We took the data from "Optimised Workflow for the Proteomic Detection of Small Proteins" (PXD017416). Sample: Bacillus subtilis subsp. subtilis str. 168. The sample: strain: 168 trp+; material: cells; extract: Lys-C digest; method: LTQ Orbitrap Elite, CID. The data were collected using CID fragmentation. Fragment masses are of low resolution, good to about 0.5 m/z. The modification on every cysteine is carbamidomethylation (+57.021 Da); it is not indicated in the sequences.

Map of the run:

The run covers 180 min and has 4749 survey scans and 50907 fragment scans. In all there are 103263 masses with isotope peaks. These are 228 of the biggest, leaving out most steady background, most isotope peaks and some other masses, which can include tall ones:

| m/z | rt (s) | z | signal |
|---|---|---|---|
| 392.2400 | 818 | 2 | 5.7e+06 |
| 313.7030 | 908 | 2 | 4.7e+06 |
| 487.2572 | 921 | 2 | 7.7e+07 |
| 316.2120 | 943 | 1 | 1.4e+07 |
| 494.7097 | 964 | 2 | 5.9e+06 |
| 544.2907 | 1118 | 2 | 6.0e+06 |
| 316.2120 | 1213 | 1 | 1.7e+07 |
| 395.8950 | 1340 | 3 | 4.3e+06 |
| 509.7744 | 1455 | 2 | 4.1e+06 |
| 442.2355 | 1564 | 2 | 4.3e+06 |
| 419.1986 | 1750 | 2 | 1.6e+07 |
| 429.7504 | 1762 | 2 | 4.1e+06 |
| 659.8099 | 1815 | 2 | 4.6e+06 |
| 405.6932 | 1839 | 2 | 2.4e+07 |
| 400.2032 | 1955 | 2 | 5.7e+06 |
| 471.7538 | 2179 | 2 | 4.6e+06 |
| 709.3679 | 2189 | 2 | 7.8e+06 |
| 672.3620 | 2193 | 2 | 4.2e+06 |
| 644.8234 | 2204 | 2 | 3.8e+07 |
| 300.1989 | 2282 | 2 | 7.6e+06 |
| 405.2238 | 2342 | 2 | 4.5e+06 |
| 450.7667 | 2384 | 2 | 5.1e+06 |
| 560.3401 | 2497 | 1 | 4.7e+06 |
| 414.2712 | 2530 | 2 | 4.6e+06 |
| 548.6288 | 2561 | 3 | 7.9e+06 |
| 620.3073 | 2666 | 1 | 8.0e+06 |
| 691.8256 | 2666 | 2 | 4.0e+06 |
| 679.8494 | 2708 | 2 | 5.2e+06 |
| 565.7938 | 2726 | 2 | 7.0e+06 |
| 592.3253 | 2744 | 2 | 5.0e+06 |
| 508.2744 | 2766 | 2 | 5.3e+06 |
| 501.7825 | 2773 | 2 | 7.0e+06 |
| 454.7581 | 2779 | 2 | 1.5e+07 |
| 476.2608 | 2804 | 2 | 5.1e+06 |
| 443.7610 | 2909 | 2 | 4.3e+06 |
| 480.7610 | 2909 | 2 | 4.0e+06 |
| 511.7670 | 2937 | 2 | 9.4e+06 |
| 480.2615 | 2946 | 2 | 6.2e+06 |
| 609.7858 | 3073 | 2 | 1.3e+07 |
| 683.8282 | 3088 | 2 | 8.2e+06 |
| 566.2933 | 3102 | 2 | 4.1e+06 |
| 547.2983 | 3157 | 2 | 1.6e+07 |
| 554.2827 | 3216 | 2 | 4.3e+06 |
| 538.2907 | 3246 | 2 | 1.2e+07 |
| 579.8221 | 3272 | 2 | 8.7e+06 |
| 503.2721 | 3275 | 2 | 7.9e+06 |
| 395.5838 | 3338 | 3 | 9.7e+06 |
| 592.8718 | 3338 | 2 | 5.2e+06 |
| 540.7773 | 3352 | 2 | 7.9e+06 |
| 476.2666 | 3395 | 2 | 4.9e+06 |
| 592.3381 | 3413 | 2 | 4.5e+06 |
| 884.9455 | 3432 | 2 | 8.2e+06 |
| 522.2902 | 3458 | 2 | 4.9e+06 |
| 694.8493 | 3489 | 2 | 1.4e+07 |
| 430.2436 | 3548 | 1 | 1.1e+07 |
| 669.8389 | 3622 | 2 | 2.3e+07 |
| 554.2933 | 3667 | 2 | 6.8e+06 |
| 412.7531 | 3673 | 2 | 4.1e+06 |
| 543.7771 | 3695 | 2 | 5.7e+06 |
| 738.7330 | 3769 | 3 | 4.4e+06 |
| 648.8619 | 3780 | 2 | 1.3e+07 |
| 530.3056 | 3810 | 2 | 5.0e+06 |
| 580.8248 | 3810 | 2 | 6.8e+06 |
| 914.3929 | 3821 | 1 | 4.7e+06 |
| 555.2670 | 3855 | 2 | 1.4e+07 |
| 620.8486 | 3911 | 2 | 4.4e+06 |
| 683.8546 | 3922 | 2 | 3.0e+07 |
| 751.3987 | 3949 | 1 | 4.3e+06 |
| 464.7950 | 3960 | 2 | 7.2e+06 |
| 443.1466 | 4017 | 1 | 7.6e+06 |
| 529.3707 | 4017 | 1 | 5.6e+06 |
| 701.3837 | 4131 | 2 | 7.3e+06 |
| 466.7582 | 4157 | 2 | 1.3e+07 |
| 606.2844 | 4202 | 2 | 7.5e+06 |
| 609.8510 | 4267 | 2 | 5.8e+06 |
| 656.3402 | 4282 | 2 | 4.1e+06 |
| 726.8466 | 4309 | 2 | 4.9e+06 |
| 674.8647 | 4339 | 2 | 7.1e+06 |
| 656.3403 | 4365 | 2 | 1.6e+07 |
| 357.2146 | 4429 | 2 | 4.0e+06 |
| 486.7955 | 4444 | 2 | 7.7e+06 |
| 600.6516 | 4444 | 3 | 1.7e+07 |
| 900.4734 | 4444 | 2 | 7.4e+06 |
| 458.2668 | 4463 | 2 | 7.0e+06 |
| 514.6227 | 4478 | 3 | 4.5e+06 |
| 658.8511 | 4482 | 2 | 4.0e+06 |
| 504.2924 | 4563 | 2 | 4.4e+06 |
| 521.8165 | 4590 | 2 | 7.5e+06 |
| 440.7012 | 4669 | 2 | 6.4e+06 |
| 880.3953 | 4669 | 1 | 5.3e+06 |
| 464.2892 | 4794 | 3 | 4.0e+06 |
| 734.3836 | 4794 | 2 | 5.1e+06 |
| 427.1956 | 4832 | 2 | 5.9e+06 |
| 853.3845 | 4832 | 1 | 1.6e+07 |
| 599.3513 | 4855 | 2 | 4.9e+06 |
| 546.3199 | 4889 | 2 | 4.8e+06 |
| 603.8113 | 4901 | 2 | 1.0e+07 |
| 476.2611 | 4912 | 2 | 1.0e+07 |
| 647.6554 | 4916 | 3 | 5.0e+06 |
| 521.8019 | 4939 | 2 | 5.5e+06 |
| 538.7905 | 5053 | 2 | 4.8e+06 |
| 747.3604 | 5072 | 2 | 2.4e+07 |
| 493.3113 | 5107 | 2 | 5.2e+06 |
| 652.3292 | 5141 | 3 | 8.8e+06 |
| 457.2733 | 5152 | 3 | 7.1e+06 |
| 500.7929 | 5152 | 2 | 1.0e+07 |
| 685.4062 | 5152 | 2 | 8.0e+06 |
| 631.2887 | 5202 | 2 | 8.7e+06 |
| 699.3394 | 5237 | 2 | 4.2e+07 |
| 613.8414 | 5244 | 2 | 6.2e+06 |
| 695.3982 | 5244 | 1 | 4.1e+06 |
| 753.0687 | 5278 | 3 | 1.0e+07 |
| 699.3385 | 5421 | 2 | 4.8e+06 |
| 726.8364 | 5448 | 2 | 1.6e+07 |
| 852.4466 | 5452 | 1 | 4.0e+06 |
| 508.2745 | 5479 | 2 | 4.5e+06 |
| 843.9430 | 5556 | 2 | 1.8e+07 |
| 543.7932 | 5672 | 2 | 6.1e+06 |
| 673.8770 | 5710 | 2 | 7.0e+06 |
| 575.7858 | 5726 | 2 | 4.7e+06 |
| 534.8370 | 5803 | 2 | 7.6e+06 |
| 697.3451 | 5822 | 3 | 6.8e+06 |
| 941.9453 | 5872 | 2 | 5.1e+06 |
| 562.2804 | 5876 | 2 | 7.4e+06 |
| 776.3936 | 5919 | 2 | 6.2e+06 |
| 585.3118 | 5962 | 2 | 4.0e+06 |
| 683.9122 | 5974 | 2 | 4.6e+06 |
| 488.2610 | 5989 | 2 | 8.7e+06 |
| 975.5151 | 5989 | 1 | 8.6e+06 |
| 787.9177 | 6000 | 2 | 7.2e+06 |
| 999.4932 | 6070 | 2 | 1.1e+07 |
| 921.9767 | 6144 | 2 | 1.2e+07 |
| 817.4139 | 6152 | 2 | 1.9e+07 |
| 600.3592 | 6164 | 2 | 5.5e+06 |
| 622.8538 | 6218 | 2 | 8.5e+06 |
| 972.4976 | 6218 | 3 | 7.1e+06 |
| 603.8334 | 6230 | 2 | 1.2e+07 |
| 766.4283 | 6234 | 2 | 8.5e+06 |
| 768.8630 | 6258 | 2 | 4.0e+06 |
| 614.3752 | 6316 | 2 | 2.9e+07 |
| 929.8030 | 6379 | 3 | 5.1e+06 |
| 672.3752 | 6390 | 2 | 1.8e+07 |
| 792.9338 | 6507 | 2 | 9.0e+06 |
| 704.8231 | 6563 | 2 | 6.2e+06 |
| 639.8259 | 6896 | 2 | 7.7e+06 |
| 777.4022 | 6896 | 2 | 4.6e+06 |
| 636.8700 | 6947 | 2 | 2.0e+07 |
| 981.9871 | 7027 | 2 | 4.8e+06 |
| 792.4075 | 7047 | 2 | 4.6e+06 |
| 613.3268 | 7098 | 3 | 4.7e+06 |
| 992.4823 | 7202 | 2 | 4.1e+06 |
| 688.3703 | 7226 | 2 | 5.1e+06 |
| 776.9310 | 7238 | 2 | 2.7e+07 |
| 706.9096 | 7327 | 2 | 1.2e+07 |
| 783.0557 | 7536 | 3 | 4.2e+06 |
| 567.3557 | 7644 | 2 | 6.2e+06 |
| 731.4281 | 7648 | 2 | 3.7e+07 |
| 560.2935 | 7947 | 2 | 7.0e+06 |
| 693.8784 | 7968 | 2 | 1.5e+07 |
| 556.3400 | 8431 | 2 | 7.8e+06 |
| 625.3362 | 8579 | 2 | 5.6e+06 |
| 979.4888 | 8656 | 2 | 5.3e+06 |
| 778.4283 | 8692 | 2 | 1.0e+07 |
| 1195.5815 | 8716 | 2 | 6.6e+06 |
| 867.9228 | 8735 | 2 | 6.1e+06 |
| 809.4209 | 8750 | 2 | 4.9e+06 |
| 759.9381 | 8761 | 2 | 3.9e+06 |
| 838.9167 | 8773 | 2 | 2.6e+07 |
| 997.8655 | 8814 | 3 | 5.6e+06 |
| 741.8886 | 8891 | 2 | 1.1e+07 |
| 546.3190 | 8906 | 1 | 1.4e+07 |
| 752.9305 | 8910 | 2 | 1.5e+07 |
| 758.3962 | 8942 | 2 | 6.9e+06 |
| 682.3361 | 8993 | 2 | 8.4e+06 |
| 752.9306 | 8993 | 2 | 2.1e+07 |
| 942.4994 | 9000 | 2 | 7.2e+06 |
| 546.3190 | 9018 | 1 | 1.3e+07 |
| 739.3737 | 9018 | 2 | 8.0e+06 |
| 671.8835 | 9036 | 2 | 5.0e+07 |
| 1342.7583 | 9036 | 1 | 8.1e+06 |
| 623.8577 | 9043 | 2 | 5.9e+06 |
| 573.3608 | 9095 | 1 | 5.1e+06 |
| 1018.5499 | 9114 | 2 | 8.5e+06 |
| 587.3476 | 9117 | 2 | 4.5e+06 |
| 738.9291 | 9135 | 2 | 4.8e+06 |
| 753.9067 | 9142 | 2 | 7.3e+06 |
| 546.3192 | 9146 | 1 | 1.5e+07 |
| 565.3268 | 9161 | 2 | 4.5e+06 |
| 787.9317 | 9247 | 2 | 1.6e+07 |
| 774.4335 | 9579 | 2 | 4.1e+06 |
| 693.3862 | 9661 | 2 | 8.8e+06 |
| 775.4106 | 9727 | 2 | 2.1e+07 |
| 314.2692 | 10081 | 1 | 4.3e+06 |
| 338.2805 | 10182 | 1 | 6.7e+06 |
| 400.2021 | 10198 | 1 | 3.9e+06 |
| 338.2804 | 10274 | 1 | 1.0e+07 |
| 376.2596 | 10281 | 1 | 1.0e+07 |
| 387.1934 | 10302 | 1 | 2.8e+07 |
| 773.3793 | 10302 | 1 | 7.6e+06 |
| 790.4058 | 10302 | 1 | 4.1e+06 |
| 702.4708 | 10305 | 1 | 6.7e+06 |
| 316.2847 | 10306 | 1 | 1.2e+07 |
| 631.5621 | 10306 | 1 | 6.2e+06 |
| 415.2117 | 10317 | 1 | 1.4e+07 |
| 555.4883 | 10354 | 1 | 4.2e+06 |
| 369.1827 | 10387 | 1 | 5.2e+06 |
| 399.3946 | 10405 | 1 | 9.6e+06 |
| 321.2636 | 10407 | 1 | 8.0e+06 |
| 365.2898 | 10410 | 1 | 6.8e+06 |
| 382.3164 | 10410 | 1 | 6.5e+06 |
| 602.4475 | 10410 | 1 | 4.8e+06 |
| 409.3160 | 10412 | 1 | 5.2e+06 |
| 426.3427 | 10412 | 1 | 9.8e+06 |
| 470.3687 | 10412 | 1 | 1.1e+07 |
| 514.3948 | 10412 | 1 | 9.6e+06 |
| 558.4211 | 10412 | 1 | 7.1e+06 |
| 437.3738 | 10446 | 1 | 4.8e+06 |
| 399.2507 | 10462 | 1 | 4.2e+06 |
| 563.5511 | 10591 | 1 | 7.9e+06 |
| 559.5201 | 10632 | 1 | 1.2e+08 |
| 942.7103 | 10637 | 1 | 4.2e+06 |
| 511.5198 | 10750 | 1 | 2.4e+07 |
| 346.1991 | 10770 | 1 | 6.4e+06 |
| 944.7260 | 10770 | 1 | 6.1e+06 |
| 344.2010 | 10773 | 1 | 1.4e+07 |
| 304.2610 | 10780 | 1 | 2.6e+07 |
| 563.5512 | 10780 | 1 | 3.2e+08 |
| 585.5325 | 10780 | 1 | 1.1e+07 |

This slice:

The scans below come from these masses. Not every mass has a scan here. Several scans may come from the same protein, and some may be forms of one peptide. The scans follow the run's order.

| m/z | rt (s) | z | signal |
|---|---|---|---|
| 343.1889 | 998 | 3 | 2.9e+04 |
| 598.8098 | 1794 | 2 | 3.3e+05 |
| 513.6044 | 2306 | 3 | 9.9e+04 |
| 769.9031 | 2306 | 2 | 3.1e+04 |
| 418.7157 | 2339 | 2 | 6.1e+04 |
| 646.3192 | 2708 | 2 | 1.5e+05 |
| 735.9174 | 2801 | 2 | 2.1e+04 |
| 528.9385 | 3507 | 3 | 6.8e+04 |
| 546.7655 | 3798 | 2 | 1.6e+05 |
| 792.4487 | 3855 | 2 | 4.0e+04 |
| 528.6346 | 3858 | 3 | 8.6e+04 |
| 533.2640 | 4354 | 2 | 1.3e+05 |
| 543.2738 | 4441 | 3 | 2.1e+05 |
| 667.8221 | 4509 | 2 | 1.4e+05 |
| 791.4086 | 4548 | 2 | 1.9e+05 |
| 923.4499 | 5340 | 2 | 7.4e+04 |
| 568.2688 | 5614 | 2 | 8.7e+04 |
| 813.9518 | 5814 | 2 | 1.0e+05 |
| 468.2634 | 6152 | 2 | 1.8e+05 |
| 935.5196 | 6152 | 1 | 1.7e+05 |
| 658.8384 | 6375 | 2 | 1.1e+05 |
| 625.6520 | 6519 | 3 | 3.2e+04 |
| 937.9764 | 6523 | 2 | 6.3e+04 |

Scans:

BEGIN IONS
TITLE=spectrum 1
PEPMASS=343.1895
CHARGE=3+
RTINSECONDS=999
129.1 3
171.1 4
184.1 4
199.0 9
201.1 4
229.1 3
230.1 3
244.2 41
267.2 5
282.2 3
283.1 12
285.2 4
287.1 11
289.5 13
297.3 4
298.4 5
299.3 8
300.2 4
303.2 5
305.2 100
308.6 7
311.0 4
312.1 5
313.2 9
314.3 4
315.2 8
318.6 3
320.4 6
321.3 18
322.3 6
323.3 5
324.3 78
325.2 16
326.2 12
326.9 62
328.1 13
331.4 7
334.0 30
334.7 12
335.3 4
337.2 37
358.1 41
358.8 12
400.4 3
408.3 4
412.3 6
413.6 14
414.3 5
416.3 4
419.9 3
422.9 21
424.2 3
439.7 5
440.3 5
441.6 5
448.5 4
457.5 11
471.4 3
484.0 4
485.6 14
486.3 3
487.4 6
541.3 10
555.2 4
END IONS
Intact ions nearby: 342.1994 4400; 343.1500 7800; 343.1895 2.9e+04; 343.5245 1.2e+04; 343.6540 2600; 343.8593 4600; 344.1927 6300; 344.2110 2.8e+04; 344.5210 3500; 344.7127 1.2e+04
Best hit: no peptide assigned

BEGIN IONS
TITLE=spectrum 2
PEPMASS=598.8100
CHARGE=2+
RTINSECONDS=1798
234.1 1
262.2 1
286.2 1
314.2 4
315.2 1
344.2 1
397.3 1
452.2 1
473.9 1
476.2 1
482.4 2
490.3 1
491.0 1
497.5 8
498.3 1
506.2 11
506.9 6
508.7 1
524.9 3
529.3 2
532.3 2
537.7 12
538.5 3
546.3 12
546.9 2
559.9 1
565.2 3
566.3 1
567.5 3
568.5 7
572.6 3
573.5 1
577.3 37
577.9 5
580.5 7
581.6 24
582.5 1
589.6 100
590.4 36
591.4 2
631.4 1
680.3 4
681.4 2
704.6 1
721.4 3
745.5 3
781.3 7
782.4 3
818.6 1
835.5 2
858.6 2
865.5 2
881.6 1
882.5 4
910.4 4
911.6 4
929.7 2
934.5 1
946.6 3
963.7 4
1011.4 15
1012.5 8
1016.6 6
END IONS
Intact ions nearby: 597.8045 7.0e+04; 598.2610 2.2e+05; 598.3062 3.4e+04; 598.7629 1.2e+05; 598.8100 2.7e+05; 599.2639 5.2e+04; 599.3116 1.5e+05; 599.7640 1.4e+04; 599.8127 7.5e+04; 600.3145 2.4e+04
Best hit: [Carbamyl]-HSALRLNQQS (0.85)
Explained peaks:
589.6: y5
745.5: y6
858.6: y7
1016.6: y9
721.4: b6
835.5: b7
963.7: b8
546.3: b9²⁺
946.6: b8-NH3
537.7: b9-H2O²⁺
580.5: a5

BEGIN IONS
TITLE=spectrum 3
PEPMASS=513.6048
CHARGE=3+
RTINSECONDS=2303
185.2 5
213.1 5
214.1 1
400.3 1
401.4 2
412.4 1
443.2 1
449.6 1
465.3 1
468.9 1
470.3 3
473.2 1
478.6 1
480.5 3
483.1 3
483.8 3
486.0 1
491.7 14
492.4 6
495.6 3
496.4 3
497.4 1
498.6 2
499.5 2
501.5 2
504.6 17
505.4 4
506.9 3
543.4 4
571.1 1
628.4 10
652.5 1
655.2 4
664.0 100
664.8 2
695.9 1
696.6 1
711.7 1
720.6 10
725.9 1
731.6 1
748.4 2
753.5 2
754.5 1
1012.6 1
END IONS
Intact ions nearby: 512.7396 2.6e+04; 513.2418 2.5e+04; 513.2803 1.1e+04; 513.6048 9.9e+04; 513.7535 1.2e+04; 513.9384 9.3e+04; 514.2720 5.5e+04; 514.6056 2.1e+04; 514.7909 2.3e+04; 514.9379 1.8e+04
Best hit: VLANEPLANHTTMK (0.99)
Explained peaks:
506.9: y9²⁺
628.4: y11²⁺
664.0: y12²⁺
720.6: y13²⁺
213.1: b2
185.2: a2

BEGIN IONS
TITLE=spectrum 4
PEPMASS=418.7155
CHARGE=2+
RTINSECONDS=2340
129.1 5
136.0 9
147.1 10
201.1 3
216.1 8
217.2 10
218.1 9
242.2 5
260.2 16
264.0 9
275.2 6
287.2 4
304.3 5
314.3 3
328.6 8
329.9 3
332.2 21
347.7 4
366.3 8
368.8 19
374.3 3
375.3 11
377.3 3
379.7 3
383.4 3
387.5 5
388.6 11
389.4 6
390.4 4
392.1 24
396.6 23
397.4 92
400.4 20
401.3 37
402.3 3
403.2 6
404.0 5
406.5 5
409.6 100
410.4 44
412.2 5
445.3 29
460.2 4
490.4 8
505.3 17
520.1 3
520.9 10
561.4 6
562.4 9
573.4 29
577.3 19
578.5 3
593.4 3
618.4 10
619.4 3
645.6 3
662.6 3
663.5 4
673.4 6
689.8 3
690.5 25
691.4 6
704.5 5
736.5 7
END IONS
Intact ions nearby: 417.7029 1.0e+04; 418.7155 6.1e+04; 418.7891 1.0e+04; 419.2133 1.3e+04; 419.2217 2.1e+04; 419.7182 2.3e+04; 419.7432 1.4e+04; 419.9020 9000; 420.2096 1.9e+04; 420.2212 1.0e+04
Best hit: [Carbamyl]-GYQIGGAK (0.85)
Explained peaks:
147.1: y1
275.2: y3
332.2: y4
445.3: y5
573.4: y6
736.5: y7
368.8: y7²⁺
264.0: b2
392.1: b3
505.3: b4
562.4: b5
690.5: b7
129.1: y1-H2O
375.3: b3-NH3
673.4: b7-NH3
409.6: precursor-H2O²⁺
136.0: imm Y
691.4: b7+i

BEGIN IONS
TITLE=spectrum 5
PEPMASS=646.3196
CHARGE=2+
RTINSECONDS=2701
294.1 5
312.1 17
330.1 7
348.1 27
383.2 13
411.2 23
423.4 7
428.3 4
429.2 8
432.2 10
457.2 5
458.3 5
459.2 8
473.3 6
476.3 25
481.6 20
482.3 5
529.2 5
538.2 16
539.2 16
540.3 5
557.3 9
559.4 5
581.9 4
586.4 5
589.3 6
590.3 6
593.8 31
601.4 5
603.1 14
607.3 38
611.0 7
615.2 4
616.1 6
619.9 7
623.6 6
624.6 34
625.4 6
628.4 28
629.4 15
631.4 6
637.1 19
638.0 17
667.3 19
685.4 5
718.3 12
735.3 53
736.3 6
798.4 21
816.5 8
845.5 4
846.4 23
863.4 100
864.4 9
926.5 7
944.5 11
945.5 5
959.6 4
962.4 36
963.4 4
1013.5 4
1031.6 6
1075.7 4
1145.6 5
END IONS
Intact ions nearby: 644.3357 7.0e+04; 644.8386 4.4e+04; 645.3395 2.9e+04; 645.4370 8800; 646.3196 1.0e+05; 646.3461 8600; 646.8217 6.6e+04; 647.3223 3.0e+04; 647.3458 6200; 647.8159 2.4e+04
Best hit: ESIVQQMQSNK (0.99)
Explained peaks:
348.1: y3
476.3: y4
607.3: y5
735.3: y6
863.4: y7
432.2: y7²⁺
962.4: y8
538.2: y9²⁺
581.9: y10²⁺
429.2: b4
557.3: b5
685.4: b6
816.5: b7
944.5: b8
1031.6: b9
459.2: y4-NH3
589.3: y5-H2O
590.3: y5-NH3
718.3: y6-NH3
846.4: y7-NH3
312.1: b3-H2O
411.2: b4-H2O
667.3: b6-H2O
798.4: b7-H2O
926.5: b8-H2O
1013.5: b9-H2O
637.1: precursor-H2O²⁺
736.3: y6+i
864.4: y7+i
963.4: y8+i

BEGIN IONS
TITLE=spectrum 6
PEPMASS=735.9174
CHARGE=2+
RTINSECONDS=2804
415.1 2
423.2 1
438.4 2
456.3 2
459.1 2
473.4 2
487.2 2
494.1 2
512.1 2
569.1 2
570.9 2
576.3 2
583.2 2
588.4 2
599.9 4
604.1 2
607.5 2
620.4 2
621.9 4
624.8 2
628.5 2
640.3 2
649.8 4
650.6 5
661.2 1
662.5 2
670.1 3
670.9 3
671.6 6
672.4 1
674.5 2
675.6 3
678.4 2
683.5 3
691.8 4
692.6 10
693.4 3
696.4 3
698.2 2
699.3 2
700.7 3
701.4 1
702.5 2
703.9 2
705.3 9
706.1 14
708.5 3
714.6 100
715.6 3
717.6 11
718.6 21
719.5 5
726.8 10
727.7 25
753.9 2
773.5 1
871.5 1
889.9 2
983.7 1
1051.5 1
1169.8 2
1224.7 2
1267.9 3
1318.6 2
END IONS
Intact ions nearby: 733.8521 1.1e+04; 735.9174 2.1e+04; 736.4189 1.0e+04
Best hit: [Carbamyl]-VIQELKEREVGK (0.25); or VIQELK[Carbamyl]EREVGK (0.10)
Explained peaks, assuming the first:
588.4: y5
717.6: y6
726.8: precursor-H2O²⁺

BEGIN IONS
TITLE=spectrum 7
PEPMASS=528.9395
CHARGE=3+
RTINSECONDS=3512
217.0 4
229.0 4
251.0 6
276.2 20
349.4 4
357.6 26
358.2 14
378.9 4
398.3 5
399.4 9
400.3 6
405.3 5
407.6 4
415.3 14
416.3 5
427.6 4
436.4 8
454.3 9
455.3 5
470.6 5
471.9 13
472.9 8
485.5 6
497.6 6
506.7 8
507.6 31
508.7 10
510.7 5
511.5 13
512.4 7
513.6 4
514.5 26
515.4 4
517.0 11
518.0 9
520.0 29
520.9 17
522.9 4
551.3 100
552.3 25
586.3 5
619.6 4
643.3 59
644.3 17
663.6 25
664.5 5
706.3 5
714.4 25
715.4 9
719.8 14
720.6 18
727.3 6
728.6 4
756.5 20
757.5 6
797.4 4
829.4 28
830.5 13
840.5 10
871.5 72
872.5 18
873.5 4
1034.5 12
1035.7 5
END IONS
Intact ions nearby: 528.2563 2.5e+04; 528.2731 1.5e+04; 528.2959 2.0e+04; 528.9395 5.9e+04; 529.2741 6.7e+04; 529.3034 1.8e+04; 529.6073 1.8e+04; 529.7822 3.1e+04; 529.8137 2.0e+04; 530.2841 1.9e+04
Best hit: RIEDELDYPGHIK (0.99)
Explained peaks:
454.3: y4
551.3: y5
276.2: y5²⁺
714.4: y6
829.4: y7
415.3: y7²⁺
471.9: y8²⁺
399.4: b3
643.3: b5
756.5: b6
378.9: b6²⁺
871.5: b7
1034.5: b8
663.6: b11²⁺
719.8: b12²⁺
552.3: y5+i
644.3: b5+i
715.4: y6+i
757.5: b6+i
830.5: y7+i
872.5: b7+i
1035.7: b8+i

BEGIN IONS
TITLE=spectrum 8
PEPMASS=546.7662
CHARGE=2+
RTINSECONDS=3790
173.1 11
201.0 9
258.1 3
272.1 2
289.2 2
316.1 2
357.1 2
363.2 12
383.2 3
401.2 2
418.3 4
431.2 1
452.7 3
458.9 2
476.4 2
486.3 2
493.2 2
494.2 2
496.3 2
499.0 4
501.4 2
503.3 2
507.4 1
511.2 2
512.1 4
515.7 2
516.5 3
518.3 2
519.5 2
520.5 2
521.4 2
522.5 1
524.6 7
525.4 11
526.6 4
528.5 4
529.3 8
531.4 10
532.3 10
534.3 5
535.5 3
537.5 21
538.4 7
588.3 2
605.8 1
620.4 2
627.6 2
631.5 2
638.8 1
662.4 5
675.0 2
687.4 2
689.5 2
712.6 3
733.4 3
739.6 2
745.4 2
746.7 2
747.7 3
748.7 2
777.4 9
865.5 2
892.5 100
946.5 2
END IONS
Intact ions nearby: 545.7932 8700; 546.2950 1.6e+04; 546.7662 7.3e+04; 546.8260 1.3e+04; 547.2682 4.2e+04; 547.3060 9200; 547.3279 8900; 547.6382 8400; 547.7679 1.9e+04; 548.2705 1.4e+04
Best hit: TVDDMIEAAK (0.99)
Explained peaks:
418.3: y4
531.4: y5
662.4: y6
777.4: y7
892.5: y8
496.3: y9²⁺
201.0: b2
316.1: b3
946.5: b9
272.1: y3-NH3
173.1: a2
534.3: a5
537.5: precursor-H2O²⁺

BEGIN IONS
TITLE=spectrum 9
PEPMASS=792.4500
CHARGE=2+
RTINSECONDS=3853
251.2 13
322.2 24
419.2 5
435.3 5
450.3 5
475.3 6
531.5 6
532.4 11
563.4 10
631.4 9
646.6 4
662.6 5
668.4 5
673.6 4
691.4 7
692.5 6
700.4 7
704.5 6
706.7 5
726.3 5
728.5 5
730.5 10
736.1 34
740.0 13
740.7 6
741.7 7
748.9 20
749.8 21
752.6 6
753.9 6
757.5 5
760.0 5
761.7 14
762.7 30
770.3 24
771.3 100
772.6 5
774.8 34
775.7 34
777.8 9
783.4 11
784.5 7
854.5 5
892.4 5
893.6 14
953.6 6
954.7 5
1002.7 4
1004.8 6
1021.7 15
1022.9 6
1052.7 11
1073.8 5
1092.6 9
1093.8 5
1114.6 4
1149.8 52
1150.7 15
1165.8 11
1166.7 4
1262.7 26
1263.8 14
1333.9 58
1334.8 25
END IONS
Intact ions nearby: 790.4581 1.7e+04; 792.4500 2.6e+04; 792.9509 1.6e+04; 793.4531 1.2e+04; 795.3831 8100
Best hit: IHALGAQYVVITGGGK (0.99)
Explained peaks:
419.2: y5
532.4: y6
631.4: y7
730.5: y8
893.6: y9
1021.7: y10
1092.6: y11
1149.8: y12
1262.7: y13
1333.9: y14
736.1: y15²⁺
251.2: b2
322.2: b3
435.3: b4
563.4: b6
691.4: b7
854.5: b8
953.6: b9
1052.7: b10
1165.8: b11
475.3: b5-NH3
673.6: b7-H2O
783.4: precursor-H2O²⁺
1093.8: y11+i
1150.7: y12+i
1166.7: b11+i
1263.8: y13+i
1334.8: y14+i

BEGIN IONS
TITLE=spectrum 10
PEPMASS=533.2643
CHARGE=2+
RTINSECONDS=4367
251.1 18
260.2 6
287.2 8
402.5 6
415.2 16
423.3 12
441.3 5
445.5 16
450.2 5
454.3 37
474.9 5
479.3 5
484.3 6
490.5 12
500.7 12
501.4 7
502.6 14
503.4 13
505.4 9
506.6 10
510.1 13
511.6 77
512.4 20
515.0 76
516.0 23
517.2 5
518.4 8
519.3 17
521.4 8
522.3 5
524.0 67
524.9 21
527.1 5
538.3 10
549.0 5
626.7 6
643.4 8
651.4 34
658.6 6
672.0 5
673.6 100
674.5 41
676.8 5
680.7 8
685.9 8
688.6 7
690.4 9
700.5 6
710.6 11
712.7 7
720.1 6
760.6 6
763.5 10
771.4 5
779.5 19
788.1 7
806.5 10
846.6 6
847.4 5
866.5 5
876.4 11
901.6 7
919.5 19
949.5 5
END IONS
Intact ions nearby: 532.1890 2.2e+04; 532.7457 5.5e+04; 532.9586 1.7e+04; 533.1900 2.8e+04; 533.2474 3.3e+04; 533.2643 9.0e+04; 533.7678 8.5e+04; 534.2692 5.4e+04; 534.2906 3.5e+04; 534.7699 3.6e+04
Best hit: [Carbamyl]-DQQIDYLK (0.85)
Explained peaks:
260.2: y2
423.3: y3
538.3: y4
651.4: y5
779.5: y6
454.3: y7²⁺
287.2: b2
415.2: b3
643.4: b5
806.5: b6
919.5: b7
524.0: precursor-H2O²⁺

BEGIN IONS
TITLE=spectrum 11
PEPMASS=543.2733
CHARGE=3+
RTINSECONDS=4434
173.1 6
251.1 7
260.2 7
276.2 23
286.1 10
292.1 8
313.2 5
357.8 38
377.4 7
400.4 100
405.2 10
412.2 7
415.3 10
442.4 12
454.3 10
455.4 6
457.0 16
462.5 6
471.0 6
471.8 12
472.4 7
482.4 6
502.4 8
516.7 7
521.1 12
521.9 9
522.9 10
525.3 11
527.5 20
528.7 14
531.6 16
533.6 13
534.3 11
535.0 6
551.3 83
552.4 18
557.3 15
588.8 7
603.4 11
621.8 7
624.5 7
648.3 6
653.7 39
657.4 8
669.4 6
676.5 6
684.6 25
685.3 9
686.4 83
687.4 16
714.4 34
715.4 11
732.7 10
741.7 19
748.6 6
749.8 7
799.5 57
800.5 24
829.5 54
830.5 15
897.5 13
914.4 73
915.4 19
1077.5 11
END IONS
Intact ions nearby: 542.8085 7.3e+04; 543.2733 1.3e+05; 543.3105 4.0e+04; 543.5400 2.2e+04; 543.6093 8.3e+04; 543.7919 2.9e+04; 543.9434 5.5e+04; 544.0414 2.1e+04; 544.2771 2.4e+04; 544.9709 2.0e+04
Relative to scan 7, this peptide measures about 43.00 Da heavier. Recurring here: scan 7's y4, y5, y5²⁺, y6, y7, y7²⁺ and y8²⁺. Moved by the same mass, divided by the ion's charge: scan 7's b5 to 686.4, b6 to 799.5, b6²⁺ to 400.4, b7 to 914.4, b8 to 1077.5.
Best hit: [Carbamyl]-RIEDELDYPGHIK (0.80)
Explained peaks:
260.2: y2
454.3: y4
551.3: y5
276.2: y5²⁺
714.4: y6
357.8: y6²⁺
829.5: y7
415.3: y7²⁺
471.8: y8²⁺
313.2: b2
557.3: b4
686.4: b5
799.5: b6
400.4: b6²⁺
914.4: b7
1077.5: b8
741.7: b12²⁺
534.3: y5-NH3
527.5: y9-H2O²⁺
669.4: b5-NH3
552.4: y5+i
687.4: b5+i
715.4: y6+i
800.5: b6+i
830.5: y7+i
915.4: b7+i

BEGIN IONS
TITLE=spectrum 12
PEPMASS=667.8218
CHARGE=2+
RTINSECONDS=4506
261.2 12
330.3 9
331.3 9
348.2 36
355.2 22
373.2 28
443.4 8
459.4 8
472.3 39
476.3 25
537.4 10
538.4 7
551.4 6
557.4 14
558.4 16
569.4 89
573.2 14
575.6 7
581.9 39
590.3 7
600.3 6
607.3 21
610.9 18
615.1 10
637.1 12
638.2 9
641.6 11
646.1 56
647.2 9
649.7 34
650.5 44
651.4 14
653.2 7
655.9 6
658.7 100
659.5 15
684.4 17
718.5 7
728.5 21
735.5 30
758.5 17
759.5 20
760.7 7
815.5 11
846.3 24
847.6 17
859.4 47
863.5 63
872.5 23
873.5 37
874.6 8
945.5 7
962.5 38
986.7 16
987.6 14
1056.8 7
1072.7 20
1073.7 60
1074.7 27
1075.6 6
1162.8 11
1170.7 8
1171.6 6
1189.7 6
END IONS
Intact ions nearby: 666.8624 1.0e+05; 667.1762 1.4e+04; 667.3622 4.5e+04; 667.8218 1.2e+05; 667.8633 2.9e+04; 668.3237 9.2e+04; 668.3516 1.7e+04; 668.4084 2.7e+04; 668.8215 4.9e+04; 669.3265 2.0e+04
Compared with scan 5, this peptide measures about 43.00 Da heavier. Shared peaks include that scan's y3, y4, y5, y6, y7, y8 and y10²⁺. Shifted by that mass: that scan's b4 to 472.3, b5 to 600.3, b6 to 728.5, b7 to 859.4.
Best hit: [Carbamyl]-ESIVQQMQSNK (0.90)
Explained peaks:
261.2: y2
348.2: y3
476.3: y4
607.3: y5
735.5: y6
863.5: y7
962.5: y8
581.9: y10²⁺
373.2: b3
472.3: b4
600.3: b5
728.5: b6
859.4: b7
330.3: y3-H2O
459.4: y4-NH3
590.3: y5-NH3
718.5: y6-NH3
945.5: y8-NH3
355.2: b3-H2O
1170.7: b10-H2O
658.7: precursor-H2O²⁺

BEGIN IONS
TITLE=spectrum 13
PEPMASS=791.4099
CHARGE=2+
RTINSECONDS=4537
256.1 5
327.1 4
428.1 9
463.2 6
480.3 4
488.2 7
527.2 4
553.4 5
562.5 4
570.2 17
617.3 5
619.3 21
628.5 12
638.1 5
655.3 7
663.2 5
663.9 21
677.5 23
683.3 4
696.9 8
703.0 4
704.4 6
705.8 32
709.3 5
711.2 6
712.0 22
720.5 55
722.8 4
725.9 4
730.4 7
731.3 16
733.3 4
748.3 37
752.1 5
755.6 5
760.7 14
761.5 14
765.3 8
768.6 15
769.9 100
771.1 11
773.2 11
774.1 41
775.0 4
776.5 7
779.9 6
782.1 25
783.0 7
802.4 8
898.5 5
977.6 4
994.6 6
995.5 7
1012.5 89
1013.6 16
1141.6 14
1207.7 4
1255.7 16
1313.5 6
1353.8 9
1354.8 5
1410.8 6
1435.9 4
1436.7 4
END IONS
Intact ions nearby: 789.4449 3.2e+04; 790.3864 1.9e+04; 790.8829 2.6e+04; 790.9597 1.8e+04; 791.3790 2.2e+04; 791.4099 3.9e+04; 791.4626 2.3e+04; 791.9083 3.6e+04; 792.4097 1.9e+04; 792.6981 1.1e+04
Relative to scan 3, the neutral mass is about 43.01 Da heavier. Recurring here: scan 3's y11²⁺, y12²⁺ and y13²⁺. Moved by the same mass: scan 3's b2 to 256.1.
Best hit: [Carbamyl]-VLANEPLANHTTMK (0.80)
Explained peaks:
480.3: y4
617.3: y5
731.3: y6
802.4: y7
1012.5: y9
1141.6: y10
1255.7: y11
628.5: y11²⁺
663.9: y12²⁺
720.5: y13²⁺
256.1: b2
327.1: b3
570.2: b5
463.2: y4-NH3
898.5: y8-NH3
994.6: y9-H2O
995.5: y9-NH3
619.3: y11-H2O²⁺
1013.6: y9+i

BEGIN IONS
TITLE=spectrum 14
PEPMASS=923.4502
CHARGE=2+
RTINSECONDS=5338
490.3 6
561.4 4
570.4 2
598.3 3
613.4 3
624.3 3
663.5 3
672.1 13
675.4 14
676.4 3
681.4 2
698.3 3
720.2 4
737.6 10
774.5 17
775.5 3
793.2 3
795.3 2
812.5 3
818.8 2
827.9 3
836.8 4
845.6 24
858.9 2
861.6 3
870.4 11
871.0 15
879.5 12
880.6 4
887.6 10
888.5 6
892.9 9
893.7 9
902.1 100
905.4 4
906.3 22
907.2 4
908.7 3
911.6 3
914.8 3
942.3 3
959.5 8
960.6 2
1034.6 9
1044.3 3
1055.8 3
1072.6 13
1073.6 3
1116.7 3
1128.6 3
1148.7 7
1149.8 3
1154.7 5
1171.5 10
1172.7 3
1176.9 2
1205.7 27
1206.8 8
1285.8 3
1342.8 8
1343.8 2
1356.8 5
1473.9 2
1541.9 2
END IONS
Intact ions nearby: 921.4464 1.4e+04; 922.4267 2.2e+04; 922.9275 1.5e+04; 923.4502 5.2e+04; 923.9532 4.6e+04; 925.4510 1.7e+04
Best hit: [Carbamyl]-ISEMHGNFIVNAGGASAK (0.85)
Explained peaks:
490.3: y6
561.4: y7
675.4: y8
774.5: y9
887.6: y10
1034.6: y11
1148.7: y12
1205.7: y13
1342.8: y14
672.1: y14²⁺
1473.9: y15
737.6: y15²⁺
845.6: y17²⁺
698.3: b6
812.5: b7
959.5: b8
1072.6: b9
1171.5: b10
1285.8: b11
1356.8: b12
1541.9: b15
624.3: b5-NH3
1154.7: b10-NH3
613.4: a5
676.4: y8+i
775.5: y9+i
888.5: y10+i
960.6: b8+i
1073.6: b9+i
1149.8: y12+i
1172.7: b10+i
1206.8: y13+i
1343.8: y14+i

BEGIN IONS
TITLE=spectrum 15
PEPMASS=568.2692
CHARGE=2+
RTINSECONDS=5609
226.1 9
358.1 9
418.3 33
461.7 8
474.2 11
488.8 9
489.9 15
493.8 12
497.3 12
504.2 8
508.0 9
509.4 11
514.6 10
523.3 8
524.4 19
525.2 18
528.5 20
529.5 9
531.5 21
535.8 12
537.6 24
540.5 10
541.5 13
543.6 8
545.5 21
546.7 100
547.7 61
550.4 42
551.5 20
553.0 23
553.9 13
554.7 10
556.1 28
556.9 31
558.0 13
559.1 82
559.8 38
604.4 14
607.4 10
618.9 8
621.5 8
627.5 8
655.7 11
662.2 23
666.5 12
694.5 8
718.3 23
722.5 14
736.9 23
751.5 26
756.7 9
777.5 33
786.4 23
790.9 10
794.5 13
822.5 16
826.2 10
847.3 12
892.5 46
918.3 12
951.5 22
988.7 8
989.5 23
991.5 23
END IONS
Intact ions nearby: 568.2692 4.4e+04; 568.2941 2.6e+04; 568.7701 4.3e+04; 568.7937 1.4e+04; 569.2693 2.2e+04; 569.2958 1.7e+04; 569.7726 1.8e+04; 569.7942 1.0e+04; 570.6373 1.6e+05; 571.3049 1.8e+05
Compared with scan 8, this peptide measures about 43.01 Da heavier. Shared peaks include scan 8's y4, y5, y7 and y8. Moved by the same mass: scan 8's b9 to 989.5.
Best hit: [Carbamyl]-TVDDMIEAAK (0.85)
Explained peaks:
418.3: y4
531.5: y5
777.5: y7
892.5: y8
991.5: y9
474.2: b4
718.3: b6
847.3: b7
918.3: b8
989.5: b9
226.1: b2-H2O
559.1: precursor-H2O²⁺

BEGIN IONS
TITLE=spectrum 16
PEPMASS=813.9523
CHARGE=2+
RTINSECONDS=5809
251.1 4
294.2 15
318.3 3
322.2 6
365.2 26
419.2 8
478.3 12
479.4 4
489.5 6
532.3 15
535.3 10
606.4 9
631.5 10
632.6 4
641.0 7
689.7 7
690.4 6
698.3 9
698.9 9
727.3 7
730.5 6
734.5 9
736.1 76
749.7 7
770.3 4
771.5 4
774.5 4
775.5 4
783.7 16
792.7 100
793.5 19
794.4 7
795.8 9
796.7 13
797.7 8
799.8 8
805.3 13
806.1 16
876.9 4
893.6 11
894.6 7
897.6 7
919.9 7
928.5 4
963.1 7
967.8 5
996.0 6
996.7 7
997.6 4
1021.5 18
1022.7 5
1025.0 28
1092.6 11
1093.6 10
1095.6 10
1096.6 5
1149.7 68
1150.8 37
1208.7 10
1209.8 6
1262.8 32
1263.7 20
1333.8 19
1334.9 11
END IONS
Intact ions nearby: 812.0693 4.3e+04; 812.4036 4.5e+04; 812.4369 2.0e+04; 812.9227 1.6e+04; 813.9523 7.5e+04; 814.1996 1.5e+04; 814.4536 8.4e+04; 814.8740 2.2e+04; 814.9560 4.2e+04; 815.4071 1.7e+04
Against scan 9, this peptide measures about 43.00 Da heavier. Shared peaks include scan 9's y8, y9, y10, y11, y12, y13, y14 and y15²⁺. Moved by the same mass: that scan's b2 to 294.2, b3 to 365.2, b4 to 478.3, b6 to 606.4, b7 to 734.5.
Best hit: [Carbamyl]-IHALGAQYVVITGGGK (0.85)
Explained peaks:
318.3: y4
419.2: y5
532.3: y6
631.5: y7
730.5: y8
893.6: y9
1021.5: y10
1092.6: y11
1149.7: y12
1262.8: y13
1333.8: y14
736.1: y15²⁺
294.2: b2
365.2: b3
478.3: b4
535.3: b5
606.4: b6
734.5: b7
897.6: b8
1095.6: b10
1208.7: b11
805.3: precursor-H2O²⁺
479.4: b4+i
632.6: y7+i
894.6: y9+i
1096.6: b10+i
1150.8: y12+i
1209.8: b11+i
1263.7: y13+i
1334.9: y14+i

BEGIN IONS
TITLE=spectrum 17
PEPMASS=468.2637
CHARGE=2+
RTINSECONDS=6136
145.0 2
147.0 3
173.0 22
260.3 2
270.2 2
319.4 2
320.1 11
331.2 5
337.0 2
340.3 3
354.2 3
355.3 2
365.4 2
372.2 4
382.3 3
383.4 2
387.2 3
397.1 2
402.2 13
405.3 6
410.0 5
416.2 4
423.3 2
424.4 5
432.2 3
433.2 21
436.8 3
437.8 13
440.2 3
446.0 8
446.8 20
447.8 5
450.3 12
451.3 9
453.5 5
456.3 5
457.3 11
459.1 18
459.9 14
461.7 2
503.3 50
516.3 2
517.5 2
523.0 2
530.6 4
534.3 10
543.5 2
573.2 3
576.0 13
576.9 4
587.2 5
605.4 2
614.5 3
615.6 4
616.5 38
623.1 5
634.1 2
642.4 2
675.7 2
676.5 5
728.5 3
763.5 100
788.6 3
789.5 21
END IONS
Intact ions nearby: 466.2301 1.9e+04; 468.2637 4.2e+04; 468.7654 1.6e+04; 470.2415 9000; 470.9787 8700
Best hit: [Carbamyl]-EFITAAIK (0.90)
Explained peaks:
147.0: y1
260.3: y2
331.2: y3
402.2: y4
503.3: y5
616.5: y6
763.5: y7
173.0: b1
320.1: b2
433.2: b3
534.3: b4
605.4: b5
676.5: b6
789.5: b7
516.3: b4-H2O
145.0: a1
405.3: a3
459.1: precursor-H2O²⁺

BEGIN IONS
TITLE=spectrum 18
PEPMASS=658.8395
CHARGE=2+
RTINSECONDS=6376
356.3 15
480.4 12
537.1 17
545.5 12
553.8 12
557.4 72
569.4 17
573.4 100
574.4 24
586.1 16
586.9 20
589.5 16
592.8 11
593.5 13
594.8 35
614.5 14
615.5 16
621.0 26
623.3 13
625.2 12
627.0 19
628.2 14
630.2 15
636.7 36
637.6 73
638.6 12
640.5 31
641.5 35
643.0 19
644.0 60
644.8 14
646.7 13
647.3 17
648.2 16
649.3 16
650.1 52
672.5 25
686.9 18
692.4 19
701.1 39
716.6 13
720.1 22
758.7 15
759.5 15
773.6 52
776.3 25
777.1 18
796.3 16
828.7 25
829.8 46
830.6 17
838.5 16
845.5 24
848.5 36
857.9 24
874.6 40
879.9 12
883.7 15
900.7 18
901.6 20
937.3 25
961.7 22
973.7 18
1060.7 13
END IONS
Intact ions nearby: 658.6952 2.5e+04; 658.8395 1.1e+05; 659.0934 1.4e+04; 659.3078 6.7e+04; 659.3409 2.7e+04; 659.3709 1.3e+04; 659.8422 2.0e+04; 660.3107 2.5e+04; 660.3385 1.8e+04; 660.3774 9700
Best hit: [Carbamyl]-NVVIDPVMVCK (0.25)
Explained peaks:
636.7: y5
848.5: y7
961.7: y8
1060.7: y9
356.3: b3
650.1: precursor-H2O²⁺

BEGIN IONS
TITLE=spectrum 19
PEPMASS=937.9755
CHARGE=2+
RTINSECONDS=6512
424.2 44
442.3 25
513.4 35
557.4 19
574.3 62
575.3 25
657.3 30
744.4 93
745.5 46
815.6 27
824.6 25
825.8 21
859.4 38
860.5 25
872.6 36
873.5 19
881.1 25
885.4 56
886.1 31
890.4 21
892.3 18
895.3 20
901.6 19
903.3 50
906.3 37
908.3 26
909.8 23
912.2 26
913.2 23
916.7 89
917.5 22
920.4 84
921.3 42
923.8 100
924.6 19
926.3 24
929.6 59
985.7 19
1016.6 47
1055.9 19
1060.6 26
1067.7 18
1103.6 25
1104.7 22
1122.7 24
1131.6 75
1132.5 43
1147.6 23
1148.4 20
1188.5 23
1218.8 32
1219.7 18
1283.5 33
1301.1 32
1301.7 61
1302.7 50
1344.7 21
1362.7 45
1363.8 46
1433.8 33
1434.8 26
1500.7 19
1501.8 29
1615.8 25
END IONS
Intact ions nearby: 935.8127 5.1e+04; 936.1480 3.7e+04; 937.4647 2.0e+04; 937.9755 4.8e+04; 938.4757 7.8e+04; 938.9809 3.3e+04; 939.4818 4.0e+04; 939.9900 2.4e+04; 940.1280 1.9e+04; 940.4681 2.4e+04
Best hit: [Carbamyl]-ALTIAGSDSSGGAGIQADLK (0.90)
Explained peaks:
574.3: y5
744.4: y7
815.6: y8
872.6: y9
929.6: y10
1016.6: y11
1103.6: y12
1218.8: y13
1362.7: y15
1433.8: y16
824.6: y18²⁺
881.1: y19²⁺
442.3: b4
513.4: b5
657.3: b7
859.4: b9
1060.6: b12
1131.6: b13
1188.5: b14
1301.7: b15
1500.7: b17
1615.8: b18
557.4: y5-NH3
1344.7: y15-H2O
575.3: y5+i
745.5: y7+i
860.5: b9+i
873.5: y9+i
1104.7: y12+i
1132.5: b13+i
1219.7: y13+i
1302.7: b15+i
1363.8: y15+i
1434.8: y16+i

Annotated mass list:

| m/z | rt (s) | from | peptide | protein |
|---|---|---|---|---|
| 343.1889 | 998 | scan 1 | unlabelled | - |
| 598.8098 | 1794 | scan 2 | [Carbamyl]-HSALRLNQQS | pdxK |
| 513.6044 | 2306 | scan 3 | VLANEPLANHTTMK | murB |
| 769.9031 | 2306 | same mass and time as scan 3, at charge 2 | VLANEPLANHTTMK | murB |
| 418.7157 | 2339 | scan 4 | [Carbamyl]-GYQIGGAK | murB |
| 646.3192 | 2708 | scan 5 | ESIVQQMQSNK | murB |
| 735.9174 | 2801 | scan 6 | [Carbamyl]-VIQELKEREVGK (only a guess) | murB, if the peptide is right |
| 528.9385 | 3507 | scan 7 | RIEDELDYPGHIK | rny |
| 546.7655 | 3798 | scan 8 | TVDDMIEAAK | pdxK |
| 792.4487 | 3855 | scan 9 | IHALGAQYVVITGGGK | pdxK |
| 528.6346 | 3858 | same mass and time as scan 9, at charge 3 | IHALGAQYVVITGGGK | pdxK |
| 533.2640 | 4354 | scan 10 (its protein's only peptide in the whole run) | [Carbamyl]-DQQIDYLK | yfjT (rests on one peptide) |
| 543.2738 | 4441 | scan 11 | [Carbamyl]-RIEDELDYPGHIK (uncertain) | rny, if the peptide is right |
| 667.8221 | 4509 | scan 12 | [Carbamyl]-ESIVQQMQSNK | murB |
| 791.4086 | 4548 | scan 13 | [Carbamyl]-VLANEPLANHTTMK (uncertain) | murB, if the peptide is right |
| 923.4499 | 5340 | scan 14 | [Carbamyl]-ISEMHGNFIVNAGGASAK | murB |
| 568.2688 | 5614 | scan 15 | [Carbamyl]-TVDDMIEAAK | pdxK |
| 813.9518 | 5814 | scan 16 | [Carbamyl]-IHALGAQYVVITGGGK | pdxK |
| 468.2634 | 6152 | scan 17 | [Carbamyl]-EFITAAIK | pdxK |
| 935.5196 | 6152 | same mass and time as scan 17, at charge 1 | [Carbamyl]-EFITAAIK | pdxK |
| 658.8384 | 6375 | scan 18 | [Carbamyl]-NVVIDPVMVCK (only a guess) | pdxK, if the peptide is right |
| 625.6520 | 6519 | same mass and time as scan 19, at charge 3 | [Carbamyl]-ALTIAGSDSSGGAGIQADLK | pdxK |
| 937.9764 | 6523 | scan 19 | [Carbamyl]-ALTIAGSDSSGGAGIQADLK | pdxK |

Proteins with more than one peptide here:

- Scans 2, 8, 9, 15, 16, 17 and 19: 5 peptides of Pyridoxine kinase (pdxK, P39610). These scans cover residues 6-25, 156-165, 167-182, 241-248 and 262-271 of its 271 residues. Scan 18 may belong here too.
- Scans 3, 4, 5, 12 and 14: 4 peptides of UDP-N-acetylenolpyruvoylglucosamine reductase (murB, P18579). These scans cover residues 16-29, 199-209 and 246-271 of its 303 residues. Scans 6 and 13 may belong here too.